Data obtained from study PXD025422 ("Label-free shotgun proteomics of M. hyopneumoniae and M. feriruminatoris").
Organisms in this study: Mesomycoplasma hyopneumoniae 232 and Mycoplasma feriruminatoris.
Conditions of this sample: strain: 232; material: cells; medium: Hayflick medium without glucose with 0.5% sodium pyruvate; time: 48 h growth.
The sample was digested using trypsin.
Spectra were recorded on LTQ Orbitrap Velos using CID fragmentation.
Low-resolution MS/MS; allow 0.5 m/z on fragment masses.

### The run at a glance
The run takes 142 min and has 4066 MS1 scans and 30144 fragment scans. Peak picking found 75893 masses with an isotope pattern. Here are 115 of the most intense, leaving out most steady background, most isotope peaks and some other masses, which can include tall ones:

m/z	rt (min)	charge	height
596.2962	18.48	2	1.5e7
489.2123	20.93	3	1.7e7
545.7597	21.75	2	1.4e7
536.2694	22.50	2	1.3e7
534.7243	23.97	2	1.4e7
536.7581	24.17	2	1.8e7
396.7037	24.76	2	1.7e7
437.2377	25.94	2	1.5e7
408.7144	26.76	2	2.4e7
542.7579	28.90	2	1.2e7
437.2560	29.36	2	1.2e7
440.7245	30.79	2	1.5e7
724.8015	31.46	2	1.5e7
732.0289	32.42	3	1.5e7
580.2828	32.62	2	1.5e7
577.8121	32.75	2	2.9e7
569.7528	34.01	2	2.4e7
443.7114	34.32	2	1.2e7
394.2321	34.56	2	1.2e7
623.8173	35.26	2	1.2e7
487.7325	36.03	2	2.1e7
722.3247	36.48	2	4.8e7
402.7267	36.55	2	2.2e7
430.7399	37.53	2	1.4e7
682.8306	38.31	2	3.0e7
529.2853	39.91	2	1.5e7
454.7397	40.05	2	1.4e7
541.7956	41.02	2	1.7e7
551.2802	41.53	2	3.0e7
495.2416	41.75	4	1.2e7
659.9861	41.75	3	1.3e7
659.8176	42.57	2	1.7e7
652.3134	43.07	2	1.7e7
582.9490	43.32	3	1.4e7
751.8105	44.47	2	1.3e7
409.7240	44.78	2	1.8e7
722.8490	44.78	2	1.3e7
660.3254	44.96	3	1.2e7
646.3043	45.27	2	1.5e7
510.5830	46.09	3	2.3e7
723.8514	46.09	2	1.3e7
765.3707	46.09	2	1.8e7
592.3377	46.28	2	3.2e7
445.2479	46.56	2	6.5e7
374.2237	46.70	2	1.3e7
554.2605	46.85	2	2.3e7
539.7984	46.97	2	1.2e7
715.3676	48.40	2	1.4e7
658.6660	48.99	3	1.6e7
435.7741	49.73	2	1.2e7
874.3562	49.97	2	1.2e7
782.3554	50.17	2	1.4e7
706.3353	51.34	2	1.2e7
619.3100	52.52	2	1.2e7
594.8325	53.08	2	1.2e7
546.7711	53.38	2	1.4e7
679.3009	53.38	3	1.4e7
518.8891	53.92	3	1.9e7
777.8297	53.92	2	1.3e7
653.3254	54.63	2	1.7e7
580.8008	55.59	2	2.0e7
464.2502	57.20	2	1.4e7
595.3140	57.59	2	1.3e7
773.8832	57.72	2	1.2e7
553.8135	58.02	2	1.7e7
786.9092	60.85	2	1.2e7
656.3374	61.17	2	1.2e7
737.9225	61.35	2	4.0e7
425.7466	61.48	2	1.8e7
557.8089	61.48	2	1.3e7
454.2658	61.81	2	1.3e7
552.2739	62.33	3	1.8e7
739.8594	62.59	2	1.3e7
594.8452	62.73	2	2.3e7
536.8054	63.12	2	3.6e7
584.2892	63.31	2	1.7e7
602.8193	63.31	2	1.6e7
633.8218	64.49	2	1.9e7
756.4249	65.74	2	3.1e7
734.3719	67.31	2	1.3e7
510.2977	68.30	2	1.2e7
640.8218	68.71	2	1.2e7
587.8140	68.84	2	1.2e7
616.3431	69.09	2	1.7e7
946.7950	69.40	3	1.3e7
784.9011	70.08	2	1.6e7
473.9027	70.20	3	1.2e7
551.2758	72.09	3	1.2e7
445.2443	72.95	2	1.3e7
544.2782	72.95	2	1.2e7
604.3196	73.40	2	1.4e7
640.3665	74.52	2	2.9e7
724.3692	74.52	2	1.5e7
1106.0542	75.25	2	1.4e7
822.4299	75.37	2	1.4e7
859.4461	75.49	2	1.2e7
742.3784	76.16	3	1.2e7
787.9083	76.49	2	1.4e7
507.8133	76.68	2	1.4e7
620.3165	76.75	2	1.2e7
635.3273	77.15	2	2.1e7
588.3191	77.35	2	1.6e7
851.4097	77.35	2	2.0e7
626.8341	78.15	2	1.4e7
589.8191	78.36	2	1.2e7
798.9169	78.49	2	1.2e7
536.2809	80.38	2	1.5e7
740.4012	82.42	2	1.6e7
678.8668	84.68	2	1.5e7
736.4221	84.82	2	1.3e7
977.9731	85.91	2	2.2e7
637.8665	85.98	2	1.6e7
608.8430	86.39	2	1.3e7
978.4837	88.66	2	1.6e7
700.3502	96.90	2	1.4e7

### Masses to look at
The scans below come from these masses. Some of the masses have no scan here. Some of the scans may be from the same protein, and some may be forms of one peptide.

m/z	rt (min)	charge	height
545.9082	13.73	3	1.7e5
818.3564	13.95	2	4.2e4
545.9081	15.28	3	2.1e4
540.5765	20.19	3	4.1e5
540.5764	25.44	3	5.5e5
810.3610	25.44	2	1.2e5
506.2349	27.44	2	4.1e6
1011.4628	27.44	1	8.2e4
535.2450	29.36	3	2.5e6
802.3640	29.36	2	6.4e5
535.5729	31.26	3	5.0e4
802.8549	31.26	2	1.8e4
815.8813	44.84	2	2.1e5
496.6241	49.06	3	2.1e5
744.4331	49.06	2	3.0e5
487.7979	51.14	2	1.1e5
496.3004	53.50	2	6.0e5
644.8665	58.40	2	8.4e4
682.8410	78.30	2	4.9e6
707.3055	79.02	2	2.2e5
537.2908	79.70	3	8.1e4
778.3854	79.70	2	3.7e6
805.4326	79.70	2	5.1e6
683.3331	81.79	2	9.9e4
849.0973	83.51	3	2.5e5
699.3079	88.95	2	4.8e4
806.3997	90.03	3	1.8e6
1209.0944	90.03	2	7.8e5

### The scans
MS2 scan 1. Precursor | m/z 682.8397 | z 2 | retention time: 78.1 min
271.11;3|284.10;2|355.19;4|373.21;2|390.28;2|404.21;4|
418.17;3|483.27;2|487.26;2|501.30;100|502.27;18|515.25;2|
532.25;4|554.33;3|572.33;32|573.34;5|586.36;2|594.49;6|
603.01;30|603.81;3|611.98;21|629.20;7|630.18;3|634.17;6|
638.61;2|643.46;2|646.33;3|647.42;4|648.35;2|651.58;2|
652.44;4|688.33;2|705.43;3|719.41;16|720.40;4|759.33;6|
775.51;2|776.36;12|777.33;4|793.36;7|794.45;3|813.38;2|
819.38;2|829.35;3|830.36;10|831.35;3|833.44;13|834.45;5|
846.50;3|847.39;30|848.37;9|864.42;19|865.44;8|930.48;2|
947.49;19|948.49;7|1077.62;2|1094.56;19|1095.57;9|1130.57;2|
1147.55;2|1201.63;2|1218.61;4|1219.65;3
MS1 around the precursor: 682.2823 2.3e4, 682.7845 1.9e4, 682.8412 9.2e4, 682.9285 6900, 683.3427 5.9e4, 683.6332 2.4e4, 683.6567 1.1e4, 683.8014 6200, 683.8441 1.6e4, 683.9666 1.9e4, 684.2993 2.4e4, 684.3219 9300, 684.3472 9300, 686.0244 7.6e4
Candidate: AAQFNNFAPWAK (firm)
Assigned peaks:
* 271.11 = b3
* 404.21 = y3
* 418.17 = b4
* 483.27 = y4-H2O
* 501.30 = y4
* 502.27 = y4 isotope
* 515.25 = b5-NH3
* 532.25 = b5
* 554.33 = y5-H2O
* 572.33 = y5
* 573.34 = y5 isotope
* 611.98 = y10++
* 629.20 = b6-NH3
* 630.18 = b6-NH3 isotope
* 646.33 = b6
* 647.42 = y11++
* 719.41 = y6
* 720.40 = y6 isotope
* 776.36 = b7-NH3
* 777.33 = b7-NH3 isotope
* 793.36 = b7
* 794.45 = b7 isotope
* 833.44 = y7
* 834.45 = y7 isotope
* 846.50 = b8-H2O
* 847.39 = b8-NH3
* 848.37 = b8-NH3 isotope
* 864.42 = b8
* 865.44 = b8 isotope
* 947.49 = y8
* 948.49 = y8 isotope
* 1077.62 = y9-NH3
* 1094.56 = y9
* 1095.57 = y9 isotope
* 1130.57 = b10-NH3
* 1147.55 = b10
* 1218.61 = b11
* 1219.65 = b11 isotope

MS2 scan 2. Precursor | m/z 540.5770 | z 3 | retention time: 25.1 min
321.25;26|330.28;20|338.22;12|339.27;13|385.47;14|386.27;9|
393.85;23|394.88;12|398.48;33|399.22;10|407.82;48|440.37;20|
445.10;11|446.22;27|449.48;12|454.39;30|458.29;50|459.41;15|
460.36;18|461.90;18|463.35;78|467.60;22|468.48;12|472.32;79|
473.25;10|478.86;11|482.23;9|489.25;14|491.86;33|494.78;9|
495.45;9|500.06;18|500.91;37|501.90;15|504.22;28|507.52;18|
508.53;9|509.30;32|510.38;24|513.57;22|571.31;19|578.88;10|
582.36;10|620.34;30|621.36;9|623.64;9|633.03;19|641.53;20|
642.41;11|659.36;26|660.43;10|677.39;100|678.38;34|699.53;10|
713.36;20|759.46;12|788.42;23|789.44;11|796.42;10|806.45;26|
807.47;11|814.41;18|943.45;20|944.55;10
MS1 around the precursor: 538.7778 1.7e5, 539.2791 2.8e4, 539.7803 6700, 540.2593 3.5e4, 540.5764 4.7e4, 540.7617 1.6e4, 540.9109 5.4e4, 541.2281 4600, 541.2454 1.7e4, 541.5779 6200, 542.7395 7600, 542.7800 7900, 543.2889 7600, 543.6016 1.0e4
Candidate: LSHPM(ox)MTEGSSNQGK (good); alternatively LSHPMM(ox)TEGSSNQGK (speculative)
Same sequence; the site is what is uncertain.
Assigned peaks for the leading candidate:
* 338.22 = b3
* 339.27 = y7++
* 407.82 = b7++
* 446.22 = y4
* 454.39 = y9++
* 463.35 = b8-H2O++
* 472.32 = b8++
* 491.86 = b9-H2O++
* 500.91 = b9++
* 582.36 = b5
* 620.34 = y6
* 621.36 = y6 isotope
* 677.39 = y7
* 678.38 = y7 isotope
* 713.36 = b6
* 796.42 = b7-H2O
* 806.45 = y8
* 807.47 = y8 isotope
* 814.41 = b7
* 943.45 = b8
* 944.55 = b8 isotope

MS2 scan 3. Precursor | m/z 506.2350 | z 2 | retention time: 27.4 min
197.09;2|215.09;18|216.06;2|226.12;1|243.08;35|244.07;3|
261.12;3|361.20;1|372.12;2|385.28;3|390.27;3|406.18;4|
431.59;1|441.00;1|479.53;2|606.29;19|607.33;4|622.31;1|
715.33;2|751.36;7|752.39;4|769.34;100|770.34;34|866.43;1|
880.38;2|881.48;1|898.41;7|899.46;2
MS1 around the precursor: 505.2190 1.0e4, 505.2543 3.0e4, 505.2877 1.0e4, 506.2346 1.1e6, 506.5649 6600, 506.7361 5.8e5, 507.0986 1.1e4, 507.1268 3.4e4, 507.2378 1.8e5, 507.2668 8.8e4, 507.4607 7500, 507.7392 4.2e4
Candidate: LEYTDENK (firm)
Assigned peaks:
* 215.09 = a2
* 243.08 = b2
* 261.12 = y2
* 385.28 = y6++
* 390.27 = y3
* 406.18 = b3
* 606.29 = y5
* 607.33 = y5 isotope
* 622.31 = b5
* 769.34 = y6
* 770.34 = y6 isotope
* 880.38 = y7-H2O
* 881.48 = y7-H2O isotope
* 898.41 = y7
* 899.46 = y7 isotope

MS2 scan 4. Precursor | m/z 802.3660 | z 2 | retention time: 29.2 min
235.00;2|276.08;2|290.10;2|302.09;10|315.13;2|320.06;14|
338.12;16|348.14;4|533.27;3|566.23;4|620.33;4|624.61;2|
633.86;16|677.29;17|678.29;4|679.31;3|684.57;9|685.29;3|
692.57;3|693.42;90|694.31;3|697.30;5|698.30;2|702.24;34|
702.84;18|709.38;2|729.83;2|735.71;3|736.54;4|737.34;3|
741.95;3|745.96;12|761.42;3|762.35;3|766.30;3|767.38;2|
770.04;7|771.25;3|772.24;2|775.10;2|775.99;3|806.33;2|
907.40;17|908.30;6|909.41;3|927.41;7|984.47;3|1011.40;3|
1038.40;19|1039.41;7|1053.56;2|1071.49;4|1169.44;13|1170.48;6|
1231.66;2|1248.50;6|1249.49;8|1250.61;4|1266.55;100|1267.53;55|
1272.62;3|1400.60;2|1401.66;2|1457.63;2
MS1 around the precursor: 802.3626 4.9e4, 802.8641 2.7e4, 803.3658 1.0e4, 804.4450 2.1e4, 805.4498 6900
Compared with scan 2, this peptide measures about 15.99 Da lighter. Recurring here: scan 2's b3, y6, y7 and y8. Shifted by that mass: scan 2's b5 to 566.23, b6 to 697.30, b8 to 927.41.
Candidate: LSHPMMTEGSSNQGK (firm)
Assigned peaks:
* 315.13 = y3-NH3
* 320.06 = b3-H2O
* 338.12 = b3
* 533.27 = y5
* 566.23 = b5
* 620.33 = y6
* 633.86 = y12++
* 677.29 = y7
* 678.29 = y7 isotope
* 693.42 = y13-H2O++
* 697.30 = b6
* 698.30 = b6 isotope
* 702.24 = y13++
* 745.96 = y14++
* 806.33 = y8
* 907.40 = y9
* 908.30 = y9 isotope
* 927.41 = b8
* 984.47 = b9
* 1038.40 = y10
* 1039.41 = y10 isotope
* 1053.56 = b10-H2O
* 1071.49 = b10
* 1169.44 = y11
* 1170.48 = y11 isotope
* 1248.50 = y12-H2O
* 1249.49 = y12-NH3
* 1250.61 = y12-NH3 isotope
* 1266.55 = y12
* 1267.53 = y12 isotope
* 1272.62 = b12
* 1400.60 = b13
* 1401.66 = b13 isotope
* 1457.63 = b14

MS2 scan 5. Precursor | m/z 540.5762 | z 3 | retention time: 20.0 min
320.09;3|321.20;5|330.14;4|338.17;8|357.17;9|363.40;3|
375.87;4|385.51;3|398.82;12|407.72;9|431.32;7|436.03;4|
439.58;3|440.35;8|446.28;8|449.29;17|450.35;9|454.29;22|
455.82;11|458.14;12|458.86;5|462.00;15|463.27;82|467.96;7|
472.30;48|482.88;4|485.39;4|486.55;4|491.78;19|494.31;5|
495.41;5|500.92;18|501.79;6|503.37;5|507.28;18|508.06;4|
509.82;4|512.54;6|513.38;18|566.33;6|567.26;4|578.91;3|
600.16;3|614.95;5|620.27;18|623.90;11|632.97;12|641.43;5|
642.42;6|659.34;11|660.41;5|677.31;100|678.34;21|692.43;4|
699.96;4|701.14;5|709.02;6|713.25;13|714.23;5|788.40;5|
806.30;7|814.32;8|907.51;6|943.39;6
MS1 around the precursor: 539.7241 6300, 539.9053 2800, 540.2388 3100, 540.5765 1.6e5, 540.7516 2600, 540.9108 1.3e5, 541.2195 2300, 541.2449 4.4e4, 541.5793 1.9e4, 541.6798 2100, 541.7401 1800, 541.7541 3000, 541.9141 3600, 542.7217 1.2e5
The same precursor as scan 2, but 5 min earlier. A modification may sit on another residue here, which would move the fragments between the two sites. Shared peaks include that scan's b8, b8++, b9++, y4, y6, y7, y8 and y9++.
Candidate: LSHPMM(ox)TEGSSNQGK (fair); alternatively LSHPM(ox)MTEGSSNQGK (speculative)
Same sequence; the site is what is uncertain.
Assigned peaks for the leading candidate:
* 338.17 = b3
* 357.17 = b6++
* 398.82 = b7-H2O++
* 407.72 = b7++
* 446.28 = y4
* 454.29 = y9++
* 463.27 = b8-H2O++
* 472.30 = b8++
* 491.78 = b9-H2O++
* 500.92 = b9++
* 566.33 = b5
* 620.27 = y6
* 632.97 = y12-H2O++
* 659.34 = y7-H2O
* 660.41 = y7-H2O isotope
* 677.31 = y7
* 678.34 = y7 isotope
* 713.25 = b6
* 714.23 = b6 isotope
* 806.30 = y8
* 814.32 = b7
* 907.51 = y9
* 943.39 = b8

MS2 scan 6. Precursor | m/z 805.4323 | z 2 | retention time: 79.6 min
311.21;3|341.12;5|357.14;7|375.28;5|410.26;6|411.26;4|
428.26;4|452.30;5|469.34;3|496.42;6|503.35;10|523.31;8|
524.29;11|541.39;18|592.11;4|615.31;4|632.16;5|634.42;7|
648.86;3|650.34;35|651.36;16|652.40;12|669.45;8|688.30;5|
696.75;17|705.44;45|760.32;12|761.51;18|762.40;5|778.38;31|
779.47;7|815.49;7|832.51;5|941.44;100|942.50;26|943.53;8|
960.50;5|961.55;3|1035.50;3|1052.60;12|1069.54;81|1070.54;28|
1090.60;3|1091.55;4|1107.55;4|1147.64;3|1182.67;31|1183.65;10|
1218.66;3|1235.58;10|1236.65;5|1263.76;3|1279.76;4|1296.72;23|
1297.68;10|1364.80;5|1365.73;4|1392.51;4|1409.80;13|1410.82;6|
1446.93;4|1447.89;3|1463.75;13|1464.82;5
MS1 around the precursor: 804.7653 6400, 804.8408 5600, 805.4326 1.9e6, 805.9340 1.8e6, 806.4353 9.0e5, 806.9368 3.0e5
Candidate: TVLNLQYQFQEVK (firm)
Assigned peaks:
* 375.28 = y3
* 410.26 = b4-H2O
* 428.26 = b4
* 503.35 = y4
* 523.31 = b5-H2O
* 524.29 = b5-NH3
* 541.39 = b5
* 648.86 = y10++
* 650.34 = y5
* 669.45 = b6
* 705.44 = y11++
* 761.51 = y6-NH3
* 762.40 = y6-NH3 isotope
* 778.38 = y6
* 779.47 = y6 isotope
* 815.49 = b7-NH3
* 832.51 = b7
* 941.44 = y7
* 960.50 = b8
* 961.55 = b8 isotope
* 1052.60 = y8-NH3
* 1069.54 = y8
* 1070.54 = y8 isotope
* 1090.60 = b9-NH3
* 1107.55 = b9
* 1182.67 = y9
* 1183.65 = y9 isotope
* 1218.66 = b10-NH3
* 1235.58 = b10
* 1236.65 = b10 isotope
* 1296.72 = y10
* 1297.68 = y10 isotope
* 1364.80 = b11
* 1365.73 = b11 isotope
* 1409.80 = y11
* 1410.82 = y11 isotope
* 1463.75 = b12
* 1464.82 = b12 isotope

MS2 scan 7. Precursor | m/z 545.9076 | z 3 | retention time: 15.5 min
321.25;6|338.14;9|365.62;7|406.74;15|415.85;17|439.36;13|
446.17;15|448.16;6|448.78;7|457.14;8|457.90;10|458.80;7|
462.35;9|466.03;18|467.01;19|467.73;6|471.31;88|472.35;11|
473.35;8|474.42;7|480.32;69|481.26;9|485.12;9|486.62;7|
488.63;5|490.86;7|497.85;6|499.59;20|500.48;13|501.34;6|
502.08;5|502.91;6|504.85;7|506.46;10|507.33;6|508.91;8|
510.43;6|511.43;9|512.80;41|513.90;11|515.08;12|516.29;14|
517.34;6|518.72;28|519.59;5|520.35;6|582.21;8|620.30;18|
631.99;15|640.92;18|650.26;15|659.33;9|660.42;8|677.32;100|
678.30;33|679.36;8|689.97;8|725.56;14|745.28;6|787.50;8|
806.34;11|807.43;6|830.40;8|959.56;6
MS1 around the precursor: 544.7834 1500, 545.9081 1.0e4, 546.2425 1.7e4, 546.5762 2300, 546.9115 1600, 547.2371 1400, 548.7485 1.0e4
Compared with scan 2, this peptide measures about 15.99 Da heavier. Shared peaks include scan 2's b3, b5, y4, y6, y7 and y8. Moved by the same mass, divided by the ion's charge: scan 2's b7 to 830.40, b7++ to 415.85, b8 to 959.56, b8++ to 480.32, b9++ to 508.91.
Candidate: LSHPM(ox)M(ox)TEGSSNQGK (firm)
Assigned peaks:
* 338.14 = b3
* 406.74 = b7-H2O++
* 415.85 = b7++
* 446.17 = y4
* 471.31 = b8-H2O++
* 480.32 = b8++
* 508.91 = b9++
* 516.29 = y5-NH3
* 517.34 = y5-NH3 isotope
* 582.21 = b5
* 620.30 = y6
* 650.26 = y12++
* 677.32 = y7
* 678.30 = y7 isotope
* 745.28 = b14++
* 806.34 = y8
* 807.43 = y8 isotope
* 830.40 = b7
* 959.56 = b8

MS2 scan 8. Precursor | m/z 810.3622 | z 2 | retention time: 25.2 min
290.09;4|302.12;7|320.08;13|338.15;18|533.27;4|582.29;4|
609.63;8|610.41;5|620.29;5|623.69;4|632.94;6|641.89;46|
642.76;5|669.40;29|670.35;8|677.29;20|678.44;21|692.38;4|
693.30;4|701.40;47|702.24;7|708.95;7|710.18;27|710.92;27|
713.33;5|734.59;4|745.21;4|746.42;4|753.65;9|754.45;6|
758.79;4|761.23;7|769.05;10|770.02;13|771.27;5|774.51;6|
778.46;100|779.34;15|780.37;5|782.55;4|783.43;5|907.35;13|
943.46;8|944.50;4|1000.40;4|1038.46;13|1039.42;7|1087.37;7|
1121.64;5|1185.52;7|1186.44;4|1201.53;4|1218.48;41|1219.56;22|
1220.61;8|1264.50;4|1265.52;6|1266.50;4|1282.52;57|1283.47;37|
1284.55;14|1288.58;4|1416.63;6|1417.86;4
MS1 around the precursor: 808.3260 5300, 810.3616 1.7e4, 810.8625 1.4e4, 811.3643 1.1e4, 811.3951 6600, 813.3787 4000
The same neutral mass as scan 2, in a different charge state and at about the same time. Shared peaks include scan 2's b3, b5, b6, b8, y6 and y7.
Candidate: LSHPM(ox)MTEGSSNQGK (good)
Assigned peaks:
* 320.08 = b3-H2O
* 338.15 = b3
* 533.27 = y5
* 582.29 = b5
* 620.29 = y6
* 641.89 = y12++
* 677.29 = y7
* 701.40 = y13-H2O++
* 710.18 = y13++
* 713.33 = b6
* 753.65 = y14++
* 907.35 = y9
* 943.46 = b8
* 944.50 = b8 isotope
* 1000.40 = b9
* 1038.46 = y10
* 1039.42 = y10 isotope
* 1087.37 = b10
* 1185.52 = y11
* 1186.44 = y11 isotope
* 1264.50 = y12-H2O
* 1265.52 = y12-NH3
* 1266.50 = y12-NH3 isotope
* 1282.52 = y12
* 1283.47 = y12 isotope
* 1288.58 = b12
* 1416.63 = b13

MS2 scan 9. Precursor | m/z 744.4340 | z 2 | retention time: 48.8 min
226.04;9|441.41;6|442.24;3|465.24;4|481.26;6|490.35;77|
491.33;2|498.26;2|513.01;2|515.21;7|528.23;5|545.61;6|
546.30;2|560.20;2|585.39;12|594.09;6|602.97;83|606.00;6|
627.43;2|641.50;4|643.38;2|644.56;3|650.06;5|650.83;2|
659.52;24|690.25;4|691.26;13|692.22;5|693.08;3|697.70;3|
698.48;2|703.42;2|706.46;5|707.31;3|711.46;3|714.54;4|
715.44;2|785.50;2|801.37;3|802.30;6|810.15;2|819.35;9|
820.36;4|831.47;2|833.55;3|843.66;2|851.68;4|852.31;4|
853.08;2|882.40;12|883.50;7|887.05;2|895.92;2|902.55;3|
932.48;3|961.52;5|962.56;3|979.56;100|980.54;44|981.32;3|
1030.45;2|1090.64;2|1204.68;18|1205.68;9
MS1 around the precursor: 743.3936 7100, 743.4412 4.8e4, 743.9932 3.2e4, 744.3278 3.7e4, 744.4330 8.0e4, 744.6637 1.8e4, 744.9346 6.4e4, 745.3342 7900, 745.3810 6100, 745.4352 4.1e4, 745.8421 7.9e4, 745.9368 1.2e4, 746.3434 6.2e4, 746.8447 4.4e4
Candidate: GILPQPPAAKPEAAK (firm)
Assigned peaks:
* 490.35 = y10++
* 498.26 = y5-NH3
* 515.21 = y5
* 602.97 = y12++
* 643.38 = y6
* 659.52 = y13++
* 703.42 = b7
* 785.50 = y8
* 882.40 = y9
* 883.50 = y9 isotope
* 961.52 = y10-H2O
* 979.56 = y10
* 980.54 = y10 isotope
* 1204.68 = y12
* 1205.68 = y12 isotope

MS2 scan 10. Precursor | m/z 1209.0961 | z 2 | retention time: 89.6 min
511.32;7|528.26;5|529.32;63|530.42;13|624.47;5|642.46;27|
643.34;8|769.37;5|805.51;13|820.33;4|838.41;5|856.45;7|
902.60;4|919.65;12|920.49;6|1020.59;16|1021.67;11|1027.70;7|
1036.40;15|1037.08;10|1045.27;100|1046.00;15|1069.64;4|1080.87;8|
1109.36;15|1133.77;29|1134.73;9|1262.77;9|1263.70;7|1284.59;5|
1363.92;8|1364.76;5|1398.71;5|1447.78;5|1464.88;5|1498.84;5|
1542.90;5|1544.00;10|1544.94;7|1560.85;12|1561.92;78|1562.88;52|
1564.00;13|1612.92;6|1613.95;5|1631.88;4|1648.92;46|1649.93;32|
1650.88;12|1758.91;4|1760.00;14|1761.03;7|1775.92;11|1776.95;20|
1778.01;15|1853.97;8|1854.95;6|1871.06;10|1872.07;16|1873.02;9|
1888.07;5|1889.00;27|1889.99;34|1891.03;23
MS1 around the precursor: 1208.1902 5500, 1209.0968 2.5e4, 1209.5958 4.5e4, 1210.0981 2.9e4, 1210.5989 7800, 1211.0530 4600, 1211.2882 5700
Candidate: AEGAPSQQSPTTELTNYLPDLGK (firm)
Assigned peaks:
* 511.32 = y5-H2O
* 529.32 = y5
* 530.42 = y5 isotope
* 642.46 = y6
* 643.34 = y6 isotope
* 769.37 = b8
* 805.51 = y7
* 838.41 = b9-H2O
* 856.45 = b9
* 902.60 = y8-NH3
* 919.65 = y8
* 920.49 = y8 isotope
* 1020.59 = y9
* 1021.67 = y9 isotope
* 1045.27 = y19++
* 1080.87 = y20++
* 1109.36 = y21++
* 1133.77 = y10
* 1134.73 = y10 isotope
* 1262.77 = y11
* 1263.70 = y11 isotope
* 1284.59 = b13
* 1363.92 = y12
* 1364.76 = y12 isotope
* 1447.78 = y13-NH3
* 1464.88 = y13
* 1498.84 = b15
* 1561.92 = y14
* 1562.88 = y14 isotope
* 1612.92 = b16
* 1613.95 = b16 isotope
* 1631.88 = y15-NH3
* 1648.92 = y15
* 1649.93 = y15 isotope
* 1760.00 = y16-NH3
* 1761.03 = y16-NH3 isotope
* 1775.92 = b17
* 1776.95 = y16
* 1778.01 = y16 isotope
* 1871.06 = b18-H2O
* 1888.07 = y17-NH3
* 1889.00 = b18
* 1889.99 = b18 isotope

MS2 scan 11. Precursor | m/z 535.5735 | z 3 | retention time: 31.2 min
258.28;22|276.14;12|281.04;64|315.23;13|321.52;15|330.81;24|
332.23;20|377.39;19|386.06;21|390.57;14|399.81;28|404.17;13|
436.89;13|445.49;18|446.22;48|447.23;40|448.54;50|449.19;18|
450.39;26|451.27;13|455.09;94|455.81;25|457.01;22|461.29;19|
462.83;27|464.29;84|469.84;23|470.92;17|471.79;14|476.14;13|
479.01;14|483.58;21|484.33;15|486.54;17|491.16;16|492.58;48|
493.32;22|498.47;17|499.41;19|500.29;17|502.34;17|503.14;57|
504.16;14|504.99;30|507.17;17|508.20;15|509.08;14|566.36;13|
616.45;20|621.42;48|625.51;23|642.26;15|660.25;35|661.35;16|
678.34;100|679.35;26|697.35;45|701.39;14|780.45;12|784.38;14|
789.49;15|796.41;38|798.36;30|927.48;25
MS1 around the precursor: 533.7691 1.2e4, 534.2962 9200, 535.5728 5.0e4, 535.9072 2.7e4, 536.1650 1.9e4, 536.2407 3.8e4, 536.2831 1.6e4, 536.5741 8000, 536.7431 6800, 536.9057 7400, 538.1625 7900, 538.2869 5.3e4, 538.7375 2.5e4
Relative to scan 4, the neutral mass is about 0.98 Da heavier. Recurring here: that scan's b5, b6 and b8.
Candidate: LSHPMMTEGSSN(deam)QGK (good)
Assigned peaks:
* 315.23 = y3-NH3
* 332.23 = y3
* 399.81 = b7++
* 404.17 = y8++
* 447.23 = y4
* 455.09 = y9++
* 464.29 = b8++
* 566.36 = b5
* 621.42 = y6
* 678.34 = y7
* 697.35 = b6
* 701.39 = b13++
* 798.36 = b7
* 927.48 = b8

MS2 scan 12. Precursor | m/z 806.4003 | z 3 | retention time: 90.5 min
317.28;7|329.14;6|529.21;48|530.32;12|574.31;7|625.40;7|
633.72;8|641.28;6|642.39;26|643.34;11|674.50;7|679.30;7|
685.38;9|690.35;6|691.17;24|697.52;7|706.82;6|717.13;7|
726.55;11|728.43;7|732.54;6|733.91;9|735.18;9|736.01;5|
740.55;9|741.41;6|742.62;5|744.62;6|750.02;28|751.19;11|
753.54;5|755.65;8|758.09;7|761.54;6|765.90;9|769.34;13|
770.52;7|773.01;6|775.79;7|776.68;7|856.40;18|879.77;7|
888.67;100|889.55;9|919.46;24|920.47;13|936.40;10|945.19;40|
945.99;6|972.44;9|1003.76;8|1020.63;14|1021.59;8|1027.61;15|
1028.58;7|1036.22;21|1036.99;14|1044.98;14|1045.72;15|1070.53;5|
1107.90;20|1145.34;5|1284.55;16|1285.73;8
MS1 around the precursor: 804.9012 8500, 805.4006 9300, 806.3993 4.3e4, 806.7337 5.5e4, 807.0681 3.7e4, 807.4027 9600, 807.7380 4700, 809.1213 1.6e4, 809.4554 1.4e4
The same neutral mass as scan 10, at another charge. Shared peaks include scan 10's b8, b9, b13, y5, y6, y8, y9 and y19++.
Candidate: AEGAPSQQSPTTELTNYLPDLGK (firm)
Assigned peaks:
* 317.28 = y3
* 329.14 = b4
* 529.21 = y5
* 530.32 = y5 isotope
* 625.40 = y6-NH3
* 633.72 = b13-H2O++
* 641.28 = b7
* 642.39 = y6
* 643.34 = y6 isotope
* 690.35 = b14-H2O++
* 750.02 = b15++
* 769.34 = b8
* 770.52 = b8 isotope
* 856.40 = b9
* 888.67 = b17++
* 919.46 = y8
* 920.47 = y8 isotope
* 945.19 = b18++
* 1020.63 = y9
* 1021.59 = y9 isotope
* 1036.22 = y19-H2O++
* 1044.98 = y19++
* 1107.90 = b21++
* 1284.55 = b13
* 1285.73 = b13 isotope

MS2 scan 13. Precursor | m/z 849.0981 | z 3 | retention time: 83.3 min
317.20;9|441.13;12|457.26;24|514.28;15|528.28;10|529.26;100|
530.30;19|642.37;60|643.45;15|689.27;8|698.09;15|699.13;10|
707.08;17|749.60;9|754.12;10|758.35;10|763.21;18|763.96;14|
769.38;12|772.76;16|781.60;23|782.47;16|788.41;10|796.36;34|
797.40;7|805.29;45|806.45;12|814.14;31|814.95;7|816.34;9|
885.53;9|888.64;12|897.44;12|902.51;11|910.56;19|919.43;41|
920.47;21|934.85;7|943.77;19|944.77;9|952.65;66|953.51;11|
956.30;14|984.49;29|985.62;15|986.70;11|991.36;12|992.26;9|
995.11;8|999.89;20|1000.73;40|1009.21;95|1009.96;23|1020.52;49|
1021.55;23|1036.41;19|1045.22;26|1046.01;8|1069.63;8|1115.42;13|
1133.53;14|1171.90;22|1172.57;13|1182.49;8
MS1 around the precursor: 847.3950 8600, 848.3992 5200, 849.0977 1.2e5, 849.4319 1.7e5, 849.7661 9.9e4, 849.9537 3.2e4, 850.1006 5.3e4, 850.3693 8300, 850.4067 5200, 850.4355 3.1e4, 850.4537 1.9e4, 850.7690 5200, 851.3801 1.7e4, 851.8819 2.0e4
Compared with scan 12, the neutral mass is about 128.09 Da heavier. Shared peaks include scan 12's y3, y5, y6, y8, y9 and y19++. Shifted by that mass, divided by the ion's charge: scan 12's b4 to 457.26 (b5 here), b7 to 769.38 (b8 here), b8 to 897.44 (b9 here), b9 to 984.49 (b10 here), b15++ to 814.14 (b16++ here).
Candidate: KAEGAPSQQSPTTELTNYLPDLGK (firm)
Assigned peaks:
* 317.20 = y3
* 457.26 = b5
* 529.26 = y5
* 530.30 = y5 isotope
* 642.37 = y6
* 643.45 = y6 isotope
* 707.08 = b14++
* 769.38 = b8
* 781.60 = y14++
* 788.41 = y7-NH3
* 805.29 = y7
* 806.45 = y7 isotope
* 814.14 = b16++
* 897.44 = b9
* 919.43 = y8
* 920.47 = y8 isotope
* 952.65 = b18++
* 984.49 = b10
* 985.62 = b10 isotope
* 1009.21 = b19++
* 1020.52 = y9
* 1021.55 = y9 isotope
* 1045.22 = y19++
* 1133.53 = y10
* 1171.90 = b22++
* 1182.49 = b12

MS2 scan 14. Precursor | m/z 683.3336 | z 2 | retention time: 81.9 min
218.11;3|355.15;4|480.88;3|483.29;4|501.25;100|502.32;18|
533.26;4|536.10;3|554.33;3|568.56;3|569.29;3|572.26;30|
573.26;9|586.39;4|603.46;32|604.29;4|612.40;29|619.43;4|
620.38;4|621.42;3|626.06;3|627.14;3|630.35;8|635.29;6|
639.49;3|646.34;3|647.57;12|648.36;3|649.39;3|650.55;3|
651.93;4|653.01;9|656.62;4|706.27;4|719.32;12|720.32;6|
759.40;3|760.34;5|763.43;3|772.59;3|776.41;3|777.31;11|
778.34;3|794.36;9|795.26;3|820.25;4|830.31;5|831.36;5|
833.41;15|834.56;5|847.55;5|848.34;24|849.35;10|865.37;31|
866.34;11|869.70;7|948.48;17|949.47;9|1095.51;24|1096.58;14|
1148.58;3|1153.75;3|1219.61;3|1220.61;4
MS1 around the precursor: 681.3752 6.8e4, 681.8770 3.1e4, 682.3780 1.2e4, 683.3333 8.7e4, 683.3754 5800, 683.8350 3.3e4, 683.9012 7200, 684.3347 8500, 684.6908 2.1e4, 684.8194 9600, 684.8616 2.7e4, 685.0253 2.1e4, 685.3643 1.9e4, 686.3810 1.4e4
Against scan 1, the neutral mass is about 0.99 Da heavier. The peaks in common include that scan's y4, y5, y6, y7 and y10++.
Candidate: AAQFN(deam)NFAPWAK (good); alternatively AAQFNN(deam)FAPWAK (speculative)
Same sequence; the site is what is uncertain.
Assigned peaks for the leading candidate:
* 218.11 = y2
* 483.29 = y4-H2O
* 501.25 = y4
* 502.32 = y4 isotope
* 533.26 = b5
* 554.33 = y5-H2O
* 572.26 = y5
* 573.26 = y5 isotope
* 612.40 = y10++
* 630.35 = b6-NH3
* 719.32 = y6
* 720.32 = y6 isotope
* 776.41 = b7-H2O
* 777.31 = b7-NH3
* 778.34 = b7-NH3 isotope
* 794.36 = b7
* 795.26 = b7 isotope
* 833.41 = y7
* 834.56 = y7 isotope
* 848.34 = b8-NH3
* 849.35 = b8-NH3 isotope
* 865.37 = b8
* 866.34 = b8 isotope
* 948.48 = y8
* 949.47 = y8 isotope
* 1095.51 = y9
* 1096.58 = y9 isotope
* 1148.58 = b10
* 1219.61 = b11

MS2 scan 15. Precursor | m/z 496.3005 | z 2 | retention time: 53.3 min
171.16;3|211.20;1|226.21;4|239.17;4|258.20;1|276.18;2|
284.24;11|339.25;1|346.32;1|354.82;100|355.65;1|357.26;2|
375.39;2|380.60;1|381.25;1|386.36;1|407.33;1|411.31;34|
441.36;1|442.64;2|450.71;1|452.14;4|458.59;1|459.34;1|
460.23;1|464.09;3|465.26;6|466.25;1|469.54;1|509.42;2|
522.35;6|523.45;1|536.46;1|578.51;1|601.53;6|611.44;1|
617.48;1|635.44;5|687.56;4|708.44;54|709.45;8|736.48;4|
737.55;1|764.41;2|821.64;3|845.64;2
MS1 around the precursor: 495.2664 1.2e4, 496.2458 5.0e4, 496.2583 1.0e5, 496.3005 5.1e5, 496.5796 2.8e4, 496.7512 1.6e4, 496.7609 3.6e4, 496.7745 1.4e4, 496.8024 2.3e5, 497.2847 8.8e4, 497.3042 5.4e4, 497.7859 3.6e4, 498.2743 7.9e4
Against scan 9, the neutral mass is about 496.27 Da lighter. Moved by the same mass, divided by the ion's charge: scan 9's y12 to 708.44 (y7 here), y12++ to 354.82 (y7++ here), y13++ to 411.31 (y8++ here).
Candidate: GILPQPPAAK (firm)
Assigned peaks:
* 171.16 = b2
* 284.24 = b3
* 354.82 = y7++
* 411.31 = y8++
* 465.26 = y5-H2O
* 466.25 = y5-H2O isotope
* 509.42 = b5
* 708.44 = y7
* 709.45 = y7 isotope
* 821.64 = y8

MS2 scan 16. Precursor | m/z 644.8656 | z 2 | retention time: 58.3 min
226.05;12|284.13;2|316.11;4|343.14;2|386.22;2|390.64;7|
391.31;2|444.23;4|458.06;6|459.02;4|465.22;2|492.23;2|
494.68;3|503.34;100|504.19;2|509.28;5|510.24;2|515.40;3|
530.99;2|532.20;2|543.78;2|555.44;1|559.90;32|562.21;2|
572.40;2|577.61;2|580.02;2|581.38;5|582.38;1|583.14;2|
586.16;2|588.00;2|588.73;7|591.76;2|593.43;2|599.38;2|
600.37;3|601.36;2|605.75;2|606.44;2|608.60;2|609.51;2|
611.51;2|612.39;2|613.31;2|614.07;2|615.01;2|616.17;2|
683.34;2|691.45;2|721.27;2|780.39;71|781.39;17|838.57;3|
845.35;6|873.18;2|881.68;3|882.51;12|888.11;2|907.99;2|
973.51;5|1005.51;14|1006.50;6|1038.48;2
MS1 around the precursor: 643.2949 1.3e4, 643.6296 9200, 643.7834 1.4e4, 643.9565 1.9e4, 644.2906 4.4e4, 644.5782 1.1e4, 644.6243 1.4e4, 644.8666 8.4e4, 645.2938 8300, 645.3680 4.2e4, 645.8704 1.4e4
Compared with scan 9, this peptide measures about 199.14 Da lighter. Moved by the same mass, divided by the ion's charge: scan 9's y5 to 316.11 (y3 here), y6 to 444.23 (y4 here), y9 to 683.34 (y7 here), y10 to 780.39 (y8 here), y10++ to 390.64 (y8++ here).
Candidate: GILPQPPAAKPEA (firm)
Assigned peaks:
* 284.13 = b3
* 316.11 = y3
* 390.64 = y8++
* 444.23 = y4
* 503.34 = y10++
* 509.28 = b5
* 510.24 = b5 isotope
* 515.40 = y5
* 559.90 = y11++
* 683.34 = y7
* 780.39 = y8
* 781.39 = y8 isotope
* 845.35 = b9
* 973.51 = b10
* 1005.51 = y10
* 1006.50 = y10 isotope

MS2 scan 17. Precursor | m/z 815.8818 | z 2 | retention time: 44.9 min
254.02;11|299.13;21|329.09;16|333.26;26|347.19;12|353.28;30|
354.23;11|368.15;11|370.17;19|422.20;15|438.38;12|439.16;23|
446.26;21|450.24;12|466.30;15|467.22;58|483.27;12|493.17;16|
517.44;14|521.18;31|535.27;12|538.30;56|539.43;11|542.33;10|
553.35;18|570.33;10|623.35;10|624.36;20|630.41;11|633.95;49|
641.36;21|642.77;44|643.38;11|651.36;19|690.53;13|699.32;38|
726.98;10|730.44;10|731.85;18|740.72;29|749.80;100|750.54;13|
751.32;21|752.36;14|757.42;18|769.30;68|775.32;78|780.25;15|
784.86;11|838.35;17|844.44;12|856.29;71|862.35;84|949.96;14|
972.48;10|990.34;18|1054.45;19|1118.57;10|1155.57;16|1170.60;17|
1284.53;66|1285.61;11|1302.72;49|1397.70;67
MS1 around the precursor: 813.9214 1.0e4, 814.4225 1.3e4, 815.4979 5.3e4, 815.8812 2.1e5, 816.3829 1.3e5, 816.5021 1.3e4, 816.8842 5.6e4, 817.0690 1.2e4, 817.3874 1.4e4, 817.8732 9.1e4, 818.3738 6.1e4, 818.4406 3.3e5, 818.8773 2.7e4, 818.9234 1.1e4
Against scan 10, this peptide measures about 786.43 Da lighter. Shared peaks include scan 10's b8, b9 and b13. Shifted by that mass: that scan's y10 to 347.19 (y3 here), y14 to 775.32 (y7 here), y15 to 862.35 (y8 here), y16 to 990.34 (y9 here).
Candidate: AEGAPSQQSPTTELTN (firm)
Assigned peaks:
* 329.09 = b4
* 347.19 = y3
* 641.36 = b7
* 751.32 = b8-H2O
* 769.30 = b8
* 775.32 = y7
* 838.35 = b9-H2O
* 856.29 = b9
* 862.35 = y8
* 990.34 = y9
* 1054.45 = b11
* 1118.57 = y10
* 1155.57 = b12
* 1284.53 = b13
* 1285.61 = b13 isotope
* 1302.72 = y12
* 1397.70 = b14

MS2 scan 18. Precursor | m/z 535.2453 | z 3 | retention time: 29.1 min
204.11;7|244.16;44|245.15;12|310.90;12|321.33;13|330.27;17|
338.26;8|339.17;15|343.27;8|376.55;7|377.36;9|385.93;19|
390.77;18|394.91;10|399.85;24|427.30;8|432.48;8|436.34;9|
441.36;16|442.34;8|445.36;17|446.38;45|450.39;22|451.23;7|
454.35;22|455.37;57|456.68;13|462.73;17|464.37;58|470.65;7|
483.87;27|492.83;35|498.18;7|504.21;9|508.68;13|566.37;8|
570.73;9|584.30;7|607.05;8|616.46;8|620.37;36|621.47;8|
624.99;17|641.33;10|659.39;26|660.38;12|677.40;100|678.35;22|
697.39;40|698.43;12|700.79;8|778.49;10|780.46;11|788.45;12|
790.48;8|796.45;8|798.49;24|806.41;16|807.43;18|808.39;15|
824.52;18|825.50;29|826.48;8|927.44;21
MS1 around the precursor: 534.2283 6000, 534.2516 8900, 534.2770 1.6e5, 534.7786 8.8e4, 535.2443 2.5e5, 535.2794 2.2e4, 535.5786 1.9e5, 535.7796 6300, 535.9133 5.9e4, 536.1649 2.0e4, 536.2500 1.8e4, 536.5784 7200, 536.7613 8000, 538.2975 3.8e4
The same neutral mass as scan 4, at another charge and at about the same time. The peaks in common include that scan's b3, b5, b6, b8, y6, y7 and y8.
Candidate: LSHPMMTEGSSNQGK (firm)
Assigned peaks:
* 204.11 = y2
* 310.90 = y6++
* 338.26 = b3
* 339.17 = y7++
* 390.77 = b7-H2O++
* 399.85 = b7++
* 446.38 = y4
* 454.35 = y9++
* 455.37 = b8-H2O++
* 464.37 = b8++
* 483.87 = b9-H2O++
* 492.83 = b9++
* 566.37 = b5
* 620.37 = y6
* 621.47 = y6 isotope
* 677.40 = y7
* 678.35 = y7 isotope
* 697.39 = b6
* 698.43 = b6 isotope
* 700.79 = b13++
* 780.46 = b7-H2O
* 798.49 = b7
* 806.41 = y8
* 927.44 = b8

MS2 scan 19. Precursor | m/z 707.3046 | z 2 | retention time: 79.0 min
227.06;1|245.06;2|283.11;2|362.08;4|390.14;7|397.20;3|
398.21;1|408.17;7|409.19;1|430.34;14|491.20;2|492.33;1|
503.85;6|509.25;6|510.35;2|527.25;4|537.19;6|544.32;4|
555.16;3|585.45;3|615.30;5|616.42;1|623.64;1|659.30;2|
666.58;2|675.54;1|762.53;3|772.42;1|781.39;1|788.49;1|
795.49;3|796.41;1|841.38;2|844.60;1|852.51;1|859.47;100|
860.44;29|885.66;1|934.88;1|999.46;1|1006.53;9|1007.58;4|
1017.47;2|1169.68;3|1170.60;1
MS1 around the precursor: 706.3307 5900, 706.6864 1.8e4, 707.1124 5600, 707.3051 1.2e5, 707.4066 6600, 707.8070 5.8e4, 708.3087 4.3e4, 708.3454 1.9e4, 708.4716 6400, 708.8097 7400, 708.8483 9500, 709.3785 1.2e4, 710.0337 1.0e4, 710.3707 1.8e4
Candidate: EDYFPM(ox)AFSYK (firm)
Assigned peaks:
* 245.06 = b2
* 390.14 = b3-H2O
* 397.20 = y3
* 408.17 = b3
* 409.19 = b3 isotope
* 430.34 = y7++
* 503.85 = y8++
* 537.19 = b4-H2O
* 544.32 = y4
* 555.16 = b4
* 585.45 = y9++
* 615.30 = y5
* 616.42 = y5 isotope
* 859.47 = y7
* 860.44 = y7 isotope
* 999.46 = b8-H2O
* 1006.53 = y8
* 1007.58 = y8 isotope
* 1017.47 = b8
* 1169.68 = y9
* 1170.60 = y9 isotope

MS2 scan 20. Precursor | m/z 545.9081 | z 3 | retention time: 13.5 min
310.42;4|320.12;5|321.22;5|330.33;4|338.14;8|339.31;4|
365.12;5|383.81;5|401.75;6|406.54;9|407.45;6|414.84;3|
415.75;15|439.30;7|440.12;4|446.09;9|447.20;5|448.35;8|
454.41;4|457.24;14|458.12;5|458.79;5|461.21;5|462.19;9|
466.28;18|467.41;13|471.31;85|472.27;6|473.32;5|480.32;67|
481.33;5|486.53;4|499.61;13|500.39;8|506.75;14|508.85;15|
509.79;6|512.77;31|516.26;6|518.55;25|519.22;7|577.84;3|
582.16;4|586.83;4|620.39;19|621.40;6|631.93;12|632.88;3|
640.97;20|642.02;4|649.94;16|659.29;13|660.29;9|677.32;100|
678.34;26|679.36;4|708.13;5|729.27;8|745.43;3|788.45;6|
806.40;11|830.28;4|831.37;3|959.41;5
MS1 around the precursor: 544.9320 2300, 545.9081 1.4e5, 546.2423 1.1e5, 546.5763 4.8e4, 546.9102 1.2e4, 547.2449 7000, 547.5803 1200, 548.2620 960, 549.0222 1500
Same precursor as scan 7, but 2 min earlier. Shared peaks include scan 7's b8++, b9++, b14++, y4, y6, y7, y8 and y12++.
Candidate: LSHPM(ox)M(ox)TEGSSNQGK (firm)
Assigned peaks:
* 338.14 = b3
* 415.75 = b7++
* 446.09 = y4
* 471.31 = b8-H2O++
* 480.32 = b8++
* 499.61 = b9-H2O++
* 508.85 = b9++
* 516.26 = y5-NH3
* 620.39 = y6
* 621.40 = y6 isotope
* 640.97 = y12-H2O++
* 649.94 = y12++
* 659.29 = y7-H2O
* 677.32 = y7
* 678.34 = y7 isotope
* 729.27 = b6
* 745.43 = b14++
* 806.40 = y8
* 830.28 = b7
* 959.41 = b8

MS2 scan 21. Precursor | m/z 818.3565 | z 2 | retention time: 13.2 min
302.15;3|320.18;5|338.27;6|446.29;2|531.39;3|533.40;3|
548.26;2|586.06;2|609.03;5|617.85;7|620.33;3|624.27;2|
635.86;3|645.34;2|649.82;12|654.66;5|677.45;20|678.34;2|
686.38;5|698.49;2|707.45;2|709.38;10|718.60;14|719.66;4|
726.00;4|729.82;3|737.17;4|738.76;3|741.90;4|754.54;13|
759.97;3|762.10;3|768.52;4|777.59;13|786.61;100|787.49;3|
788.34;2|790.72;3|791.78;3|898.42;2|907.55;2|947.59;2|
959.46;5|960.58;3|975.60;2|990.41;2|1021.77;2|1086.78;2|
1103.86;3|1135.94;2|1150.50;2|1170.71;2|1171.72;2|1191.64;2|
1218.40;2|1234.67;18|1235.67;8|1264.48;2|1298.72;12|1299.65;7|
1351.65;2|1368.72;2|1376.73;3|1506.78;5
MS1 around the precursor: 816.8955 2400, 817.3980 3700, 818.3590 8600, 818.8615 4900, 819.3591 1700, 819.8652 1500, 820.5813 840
The same neutral mass as scan 7, at another charge, but 2 min earlier. Recurring here: that scan's b3, b8, y4, y6, y7 and y12++.
Candidate: LSHPM(ox)M(ox)TEGSSNQGK (firm)
Assigned peaks:
* 320.18 = b3-H2O
* 338.27 = b3
* 446.29 = y4
* 533.40 = y5
* 620.33 = y6
* 649.82 = y12++
* 677.45 = y7
* 678.34 = y7 isotope
* 709.38 = y13-H2O++
* 718.60 = y13++
* 762.10 = y14++
* 907.55 = y9
* 959.46 = b8
* 960.58 = b8 isotope
* 1298.72 = y12
* 1299.65 = y12 isotope

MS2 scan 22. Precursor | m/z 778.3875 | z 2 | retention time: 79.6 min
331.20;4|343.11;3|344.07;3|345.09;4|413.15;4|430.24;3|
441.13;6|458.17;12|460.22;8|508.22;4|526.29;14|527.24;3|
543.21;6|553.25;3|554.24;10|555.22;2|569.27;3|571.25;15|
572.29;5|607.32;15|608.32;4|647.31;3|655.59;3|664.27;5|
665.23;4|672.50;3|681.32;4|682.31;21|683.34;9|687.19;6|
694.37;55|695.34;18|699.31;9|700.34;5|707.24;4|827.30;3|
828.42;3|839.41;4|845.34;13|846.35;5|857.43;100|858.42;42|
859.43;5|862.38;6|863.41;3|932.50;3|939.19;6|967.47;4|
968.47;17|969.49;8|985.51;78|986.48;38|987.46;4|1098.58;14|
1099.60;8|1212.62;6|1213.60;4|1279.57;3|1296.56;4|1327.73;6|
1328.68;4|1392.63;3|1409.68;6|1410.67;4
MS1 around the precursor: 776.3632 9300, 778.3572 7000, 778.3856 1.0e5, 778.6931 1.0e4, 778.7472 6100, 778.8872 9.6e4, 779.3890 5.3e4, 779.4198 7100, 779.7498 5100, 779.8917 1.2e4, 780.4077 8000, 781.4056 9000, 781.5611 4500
Candidate: LDDNLQYSFEAIK (firm)
Assigned peaks:
* 331.20 = y3
* 344.07 = b3
* 430.24 = a4
* 441.13 = b4-NH3
* 458.17 = b4
* 460.22 = y4
* 543.21 = a5
* 553.25 = b5-H2O
* 554.24 = b5-NH3
* 555.22 = b5-NH3 isotope
* 571.25 = b5
* 572.29 = b5 isotope
* 607.32 = y5
* 608.32 = y5 isotope
* 681.32 = b6-H2O
* 682.31 = b6-NH3
* 683.34 = b6-NH3 isotope
* 694.37 = y6
* 695.34 = y6 isotope
* 699.31 = b6
* 700.34 = b6 isotope
* 839.41 = y7-H2O
* 845.34 = b7-NH3
* 846.35 = b7-NH3 isotope
* 857.43 = y7
* 858.42 = y7 isotope
* 862.38 = b7
* 863.41 = b7 isotope
* 967.47 = y8-H2O
* 968.47 = y8-NH3
* 969.49 = y8-NH3 isotope
* 985.51 = y8
* 986.48 = y8 isotope
* 1098.58 = y9
* 1099.60 = y9 isotope
* 1212.62 = y10
* 1213.60 = y10 isotope
* 1279.57 = b11-NH3
* 1296.56 = b11
* 1327.73 = y11
* 1328.68 = y11 isotope
* 1392.63 = b12-NH3
* 1409.68 = b12
* 1410.67 = b12 isotope

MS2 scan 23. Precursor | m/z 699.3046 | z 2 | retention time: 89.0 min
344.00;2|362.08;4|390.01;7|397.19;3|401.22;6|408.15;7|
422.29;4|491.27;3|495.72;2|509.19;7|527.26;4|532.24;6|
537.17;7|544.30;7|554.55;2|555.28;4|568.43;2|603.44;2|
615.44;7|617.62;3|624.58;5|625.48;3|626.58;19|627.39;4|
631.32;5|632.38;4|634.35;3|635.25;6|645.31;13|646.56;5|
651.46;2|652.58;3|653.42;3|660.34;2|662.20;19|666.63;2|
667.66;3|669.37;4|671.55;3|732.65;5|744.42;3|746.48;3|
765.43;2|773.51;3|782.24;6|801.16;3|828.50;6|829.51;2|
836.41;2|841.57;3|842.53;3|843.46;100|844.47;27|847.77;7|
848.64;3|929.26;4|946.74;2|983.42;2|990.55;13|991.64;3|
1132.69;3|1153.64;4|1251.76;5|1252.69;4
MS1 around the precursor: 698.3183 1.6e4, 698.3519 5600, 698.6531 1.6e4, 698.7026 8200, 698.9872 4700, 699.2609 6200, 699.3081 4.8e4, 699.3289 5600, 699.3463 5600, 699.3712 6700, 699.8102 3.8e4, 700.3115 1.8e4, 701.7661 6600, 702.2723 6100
Compared with scan 19, this peptide measures about 16.00 Da lighter. Shared peaks include scan 19's b3, b4, y3, y4 and y5. Shifted by that mass, divided by the ion's charge: scan 19's y7 to 843.46, y7++ to 422.29, y8 to 990.55, y9 to 1153.64.
Candidate: EDYFPMAFSYK (firm)
Assigned peaks:
* 397.19 = y3
* 408.15 = b3
* 422.29 = y7++
* 537.17 = b4-H2O
* 544.30 = y4
* 555.28 = b4
* 615.44 = y5
* 634.35 = b5-H2O
* 746.48 = y6
* 765.43 = b6-H2O
* 836.41 = b7-H2O
* 843.46 = y7
* 844.47 = y7 isotope
* 983.42 = b8-H2O
* 990.55 = y8
* 991.64 = y8 isotope
* 1153.64 = y9

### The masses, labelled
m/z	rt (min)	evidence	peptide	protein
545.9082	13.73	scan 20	LSHPM(ox)M(ox)TEGSSNQGK	P97
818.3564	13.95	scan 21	LSHPM(ox)M(ox)TEGSSNQGK	P97
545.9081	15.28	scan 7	LSHPM(ox)M(ox)TEGSSNQGK	P97
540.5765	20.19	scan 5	LSHPMM(ox)TEGSSNQGK (site uncertain)	P97
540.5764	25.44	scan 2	LSHPM(ox)MTEGSSNQGK (site uncertain)	P97
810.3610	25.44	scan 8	LSHPM(ox)MTEGSSNQGK	P97
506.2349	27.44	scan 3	LEYTDENK	P97
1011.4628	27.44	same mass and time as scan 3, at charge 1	LEYTDENK	P97
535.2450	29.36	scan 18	LSHPMMTEGSSNQGK	P97
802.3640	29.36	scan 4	LSHPMMTEGSSNQGK	P97
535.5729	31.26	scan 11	LSHPMMTEGSSN(deam)QGK	P97
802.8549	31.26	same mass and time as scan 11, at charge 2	LSHPMMTEGSSN(deam)QGK	P97
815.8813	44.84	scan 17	AEGAPSQQSPTTELTN	P97
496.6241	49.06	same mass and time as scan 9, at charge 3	GILPQPPAAKPEAAK	P97
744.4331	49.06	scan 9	GILPQPPAAKPEAAK	P97
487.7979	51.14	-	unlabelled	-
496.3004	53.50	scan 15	GILPQPPAAK	P97
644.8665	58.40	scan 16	GILPQPPAAKPEA	P97
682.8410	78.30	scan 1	AAQFNNFAPWAK	P97
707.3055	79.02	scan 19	EDYFPM(ox)AFSYK	P97
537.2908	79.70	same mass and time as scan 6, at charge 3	TVLNLQYQFQEVK	P97
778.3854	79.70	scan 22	LDDNLQYSFEAIK	P97
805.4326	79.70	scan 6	TVLNLQYQFQEVK	P97
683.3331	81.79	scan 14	AAQFN(deam)NFAPWAK (site uncertain)	P97
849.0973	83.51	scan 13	KAEGAPSQQSPTTELTNYLPDLGK	P97
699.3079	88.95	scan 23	EDYFPMAFSYK	P97
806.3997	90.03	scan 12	AEGAPSQQSPTTELTNYLPDLGK	P97
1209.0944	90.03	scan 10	AEGAPSQQSPTTELTNYLPDLGK	P97

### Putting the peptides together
- Scans 1, 2, 3, 4, 5, 6, 7, 8, 9, 10, 11, 12, 13, 14, 15, 16, 17, 18, 19, 20, 21, 22 and 23: 12 peptides of Protein p97 cilium adhesin (P97, Q601L9, Mesomycoplasma hyopneumoniae). These scans cover residues 757-781, 807-821, 902-920, 952-964, 973-987 and 1018-1041 of its 1108 residues.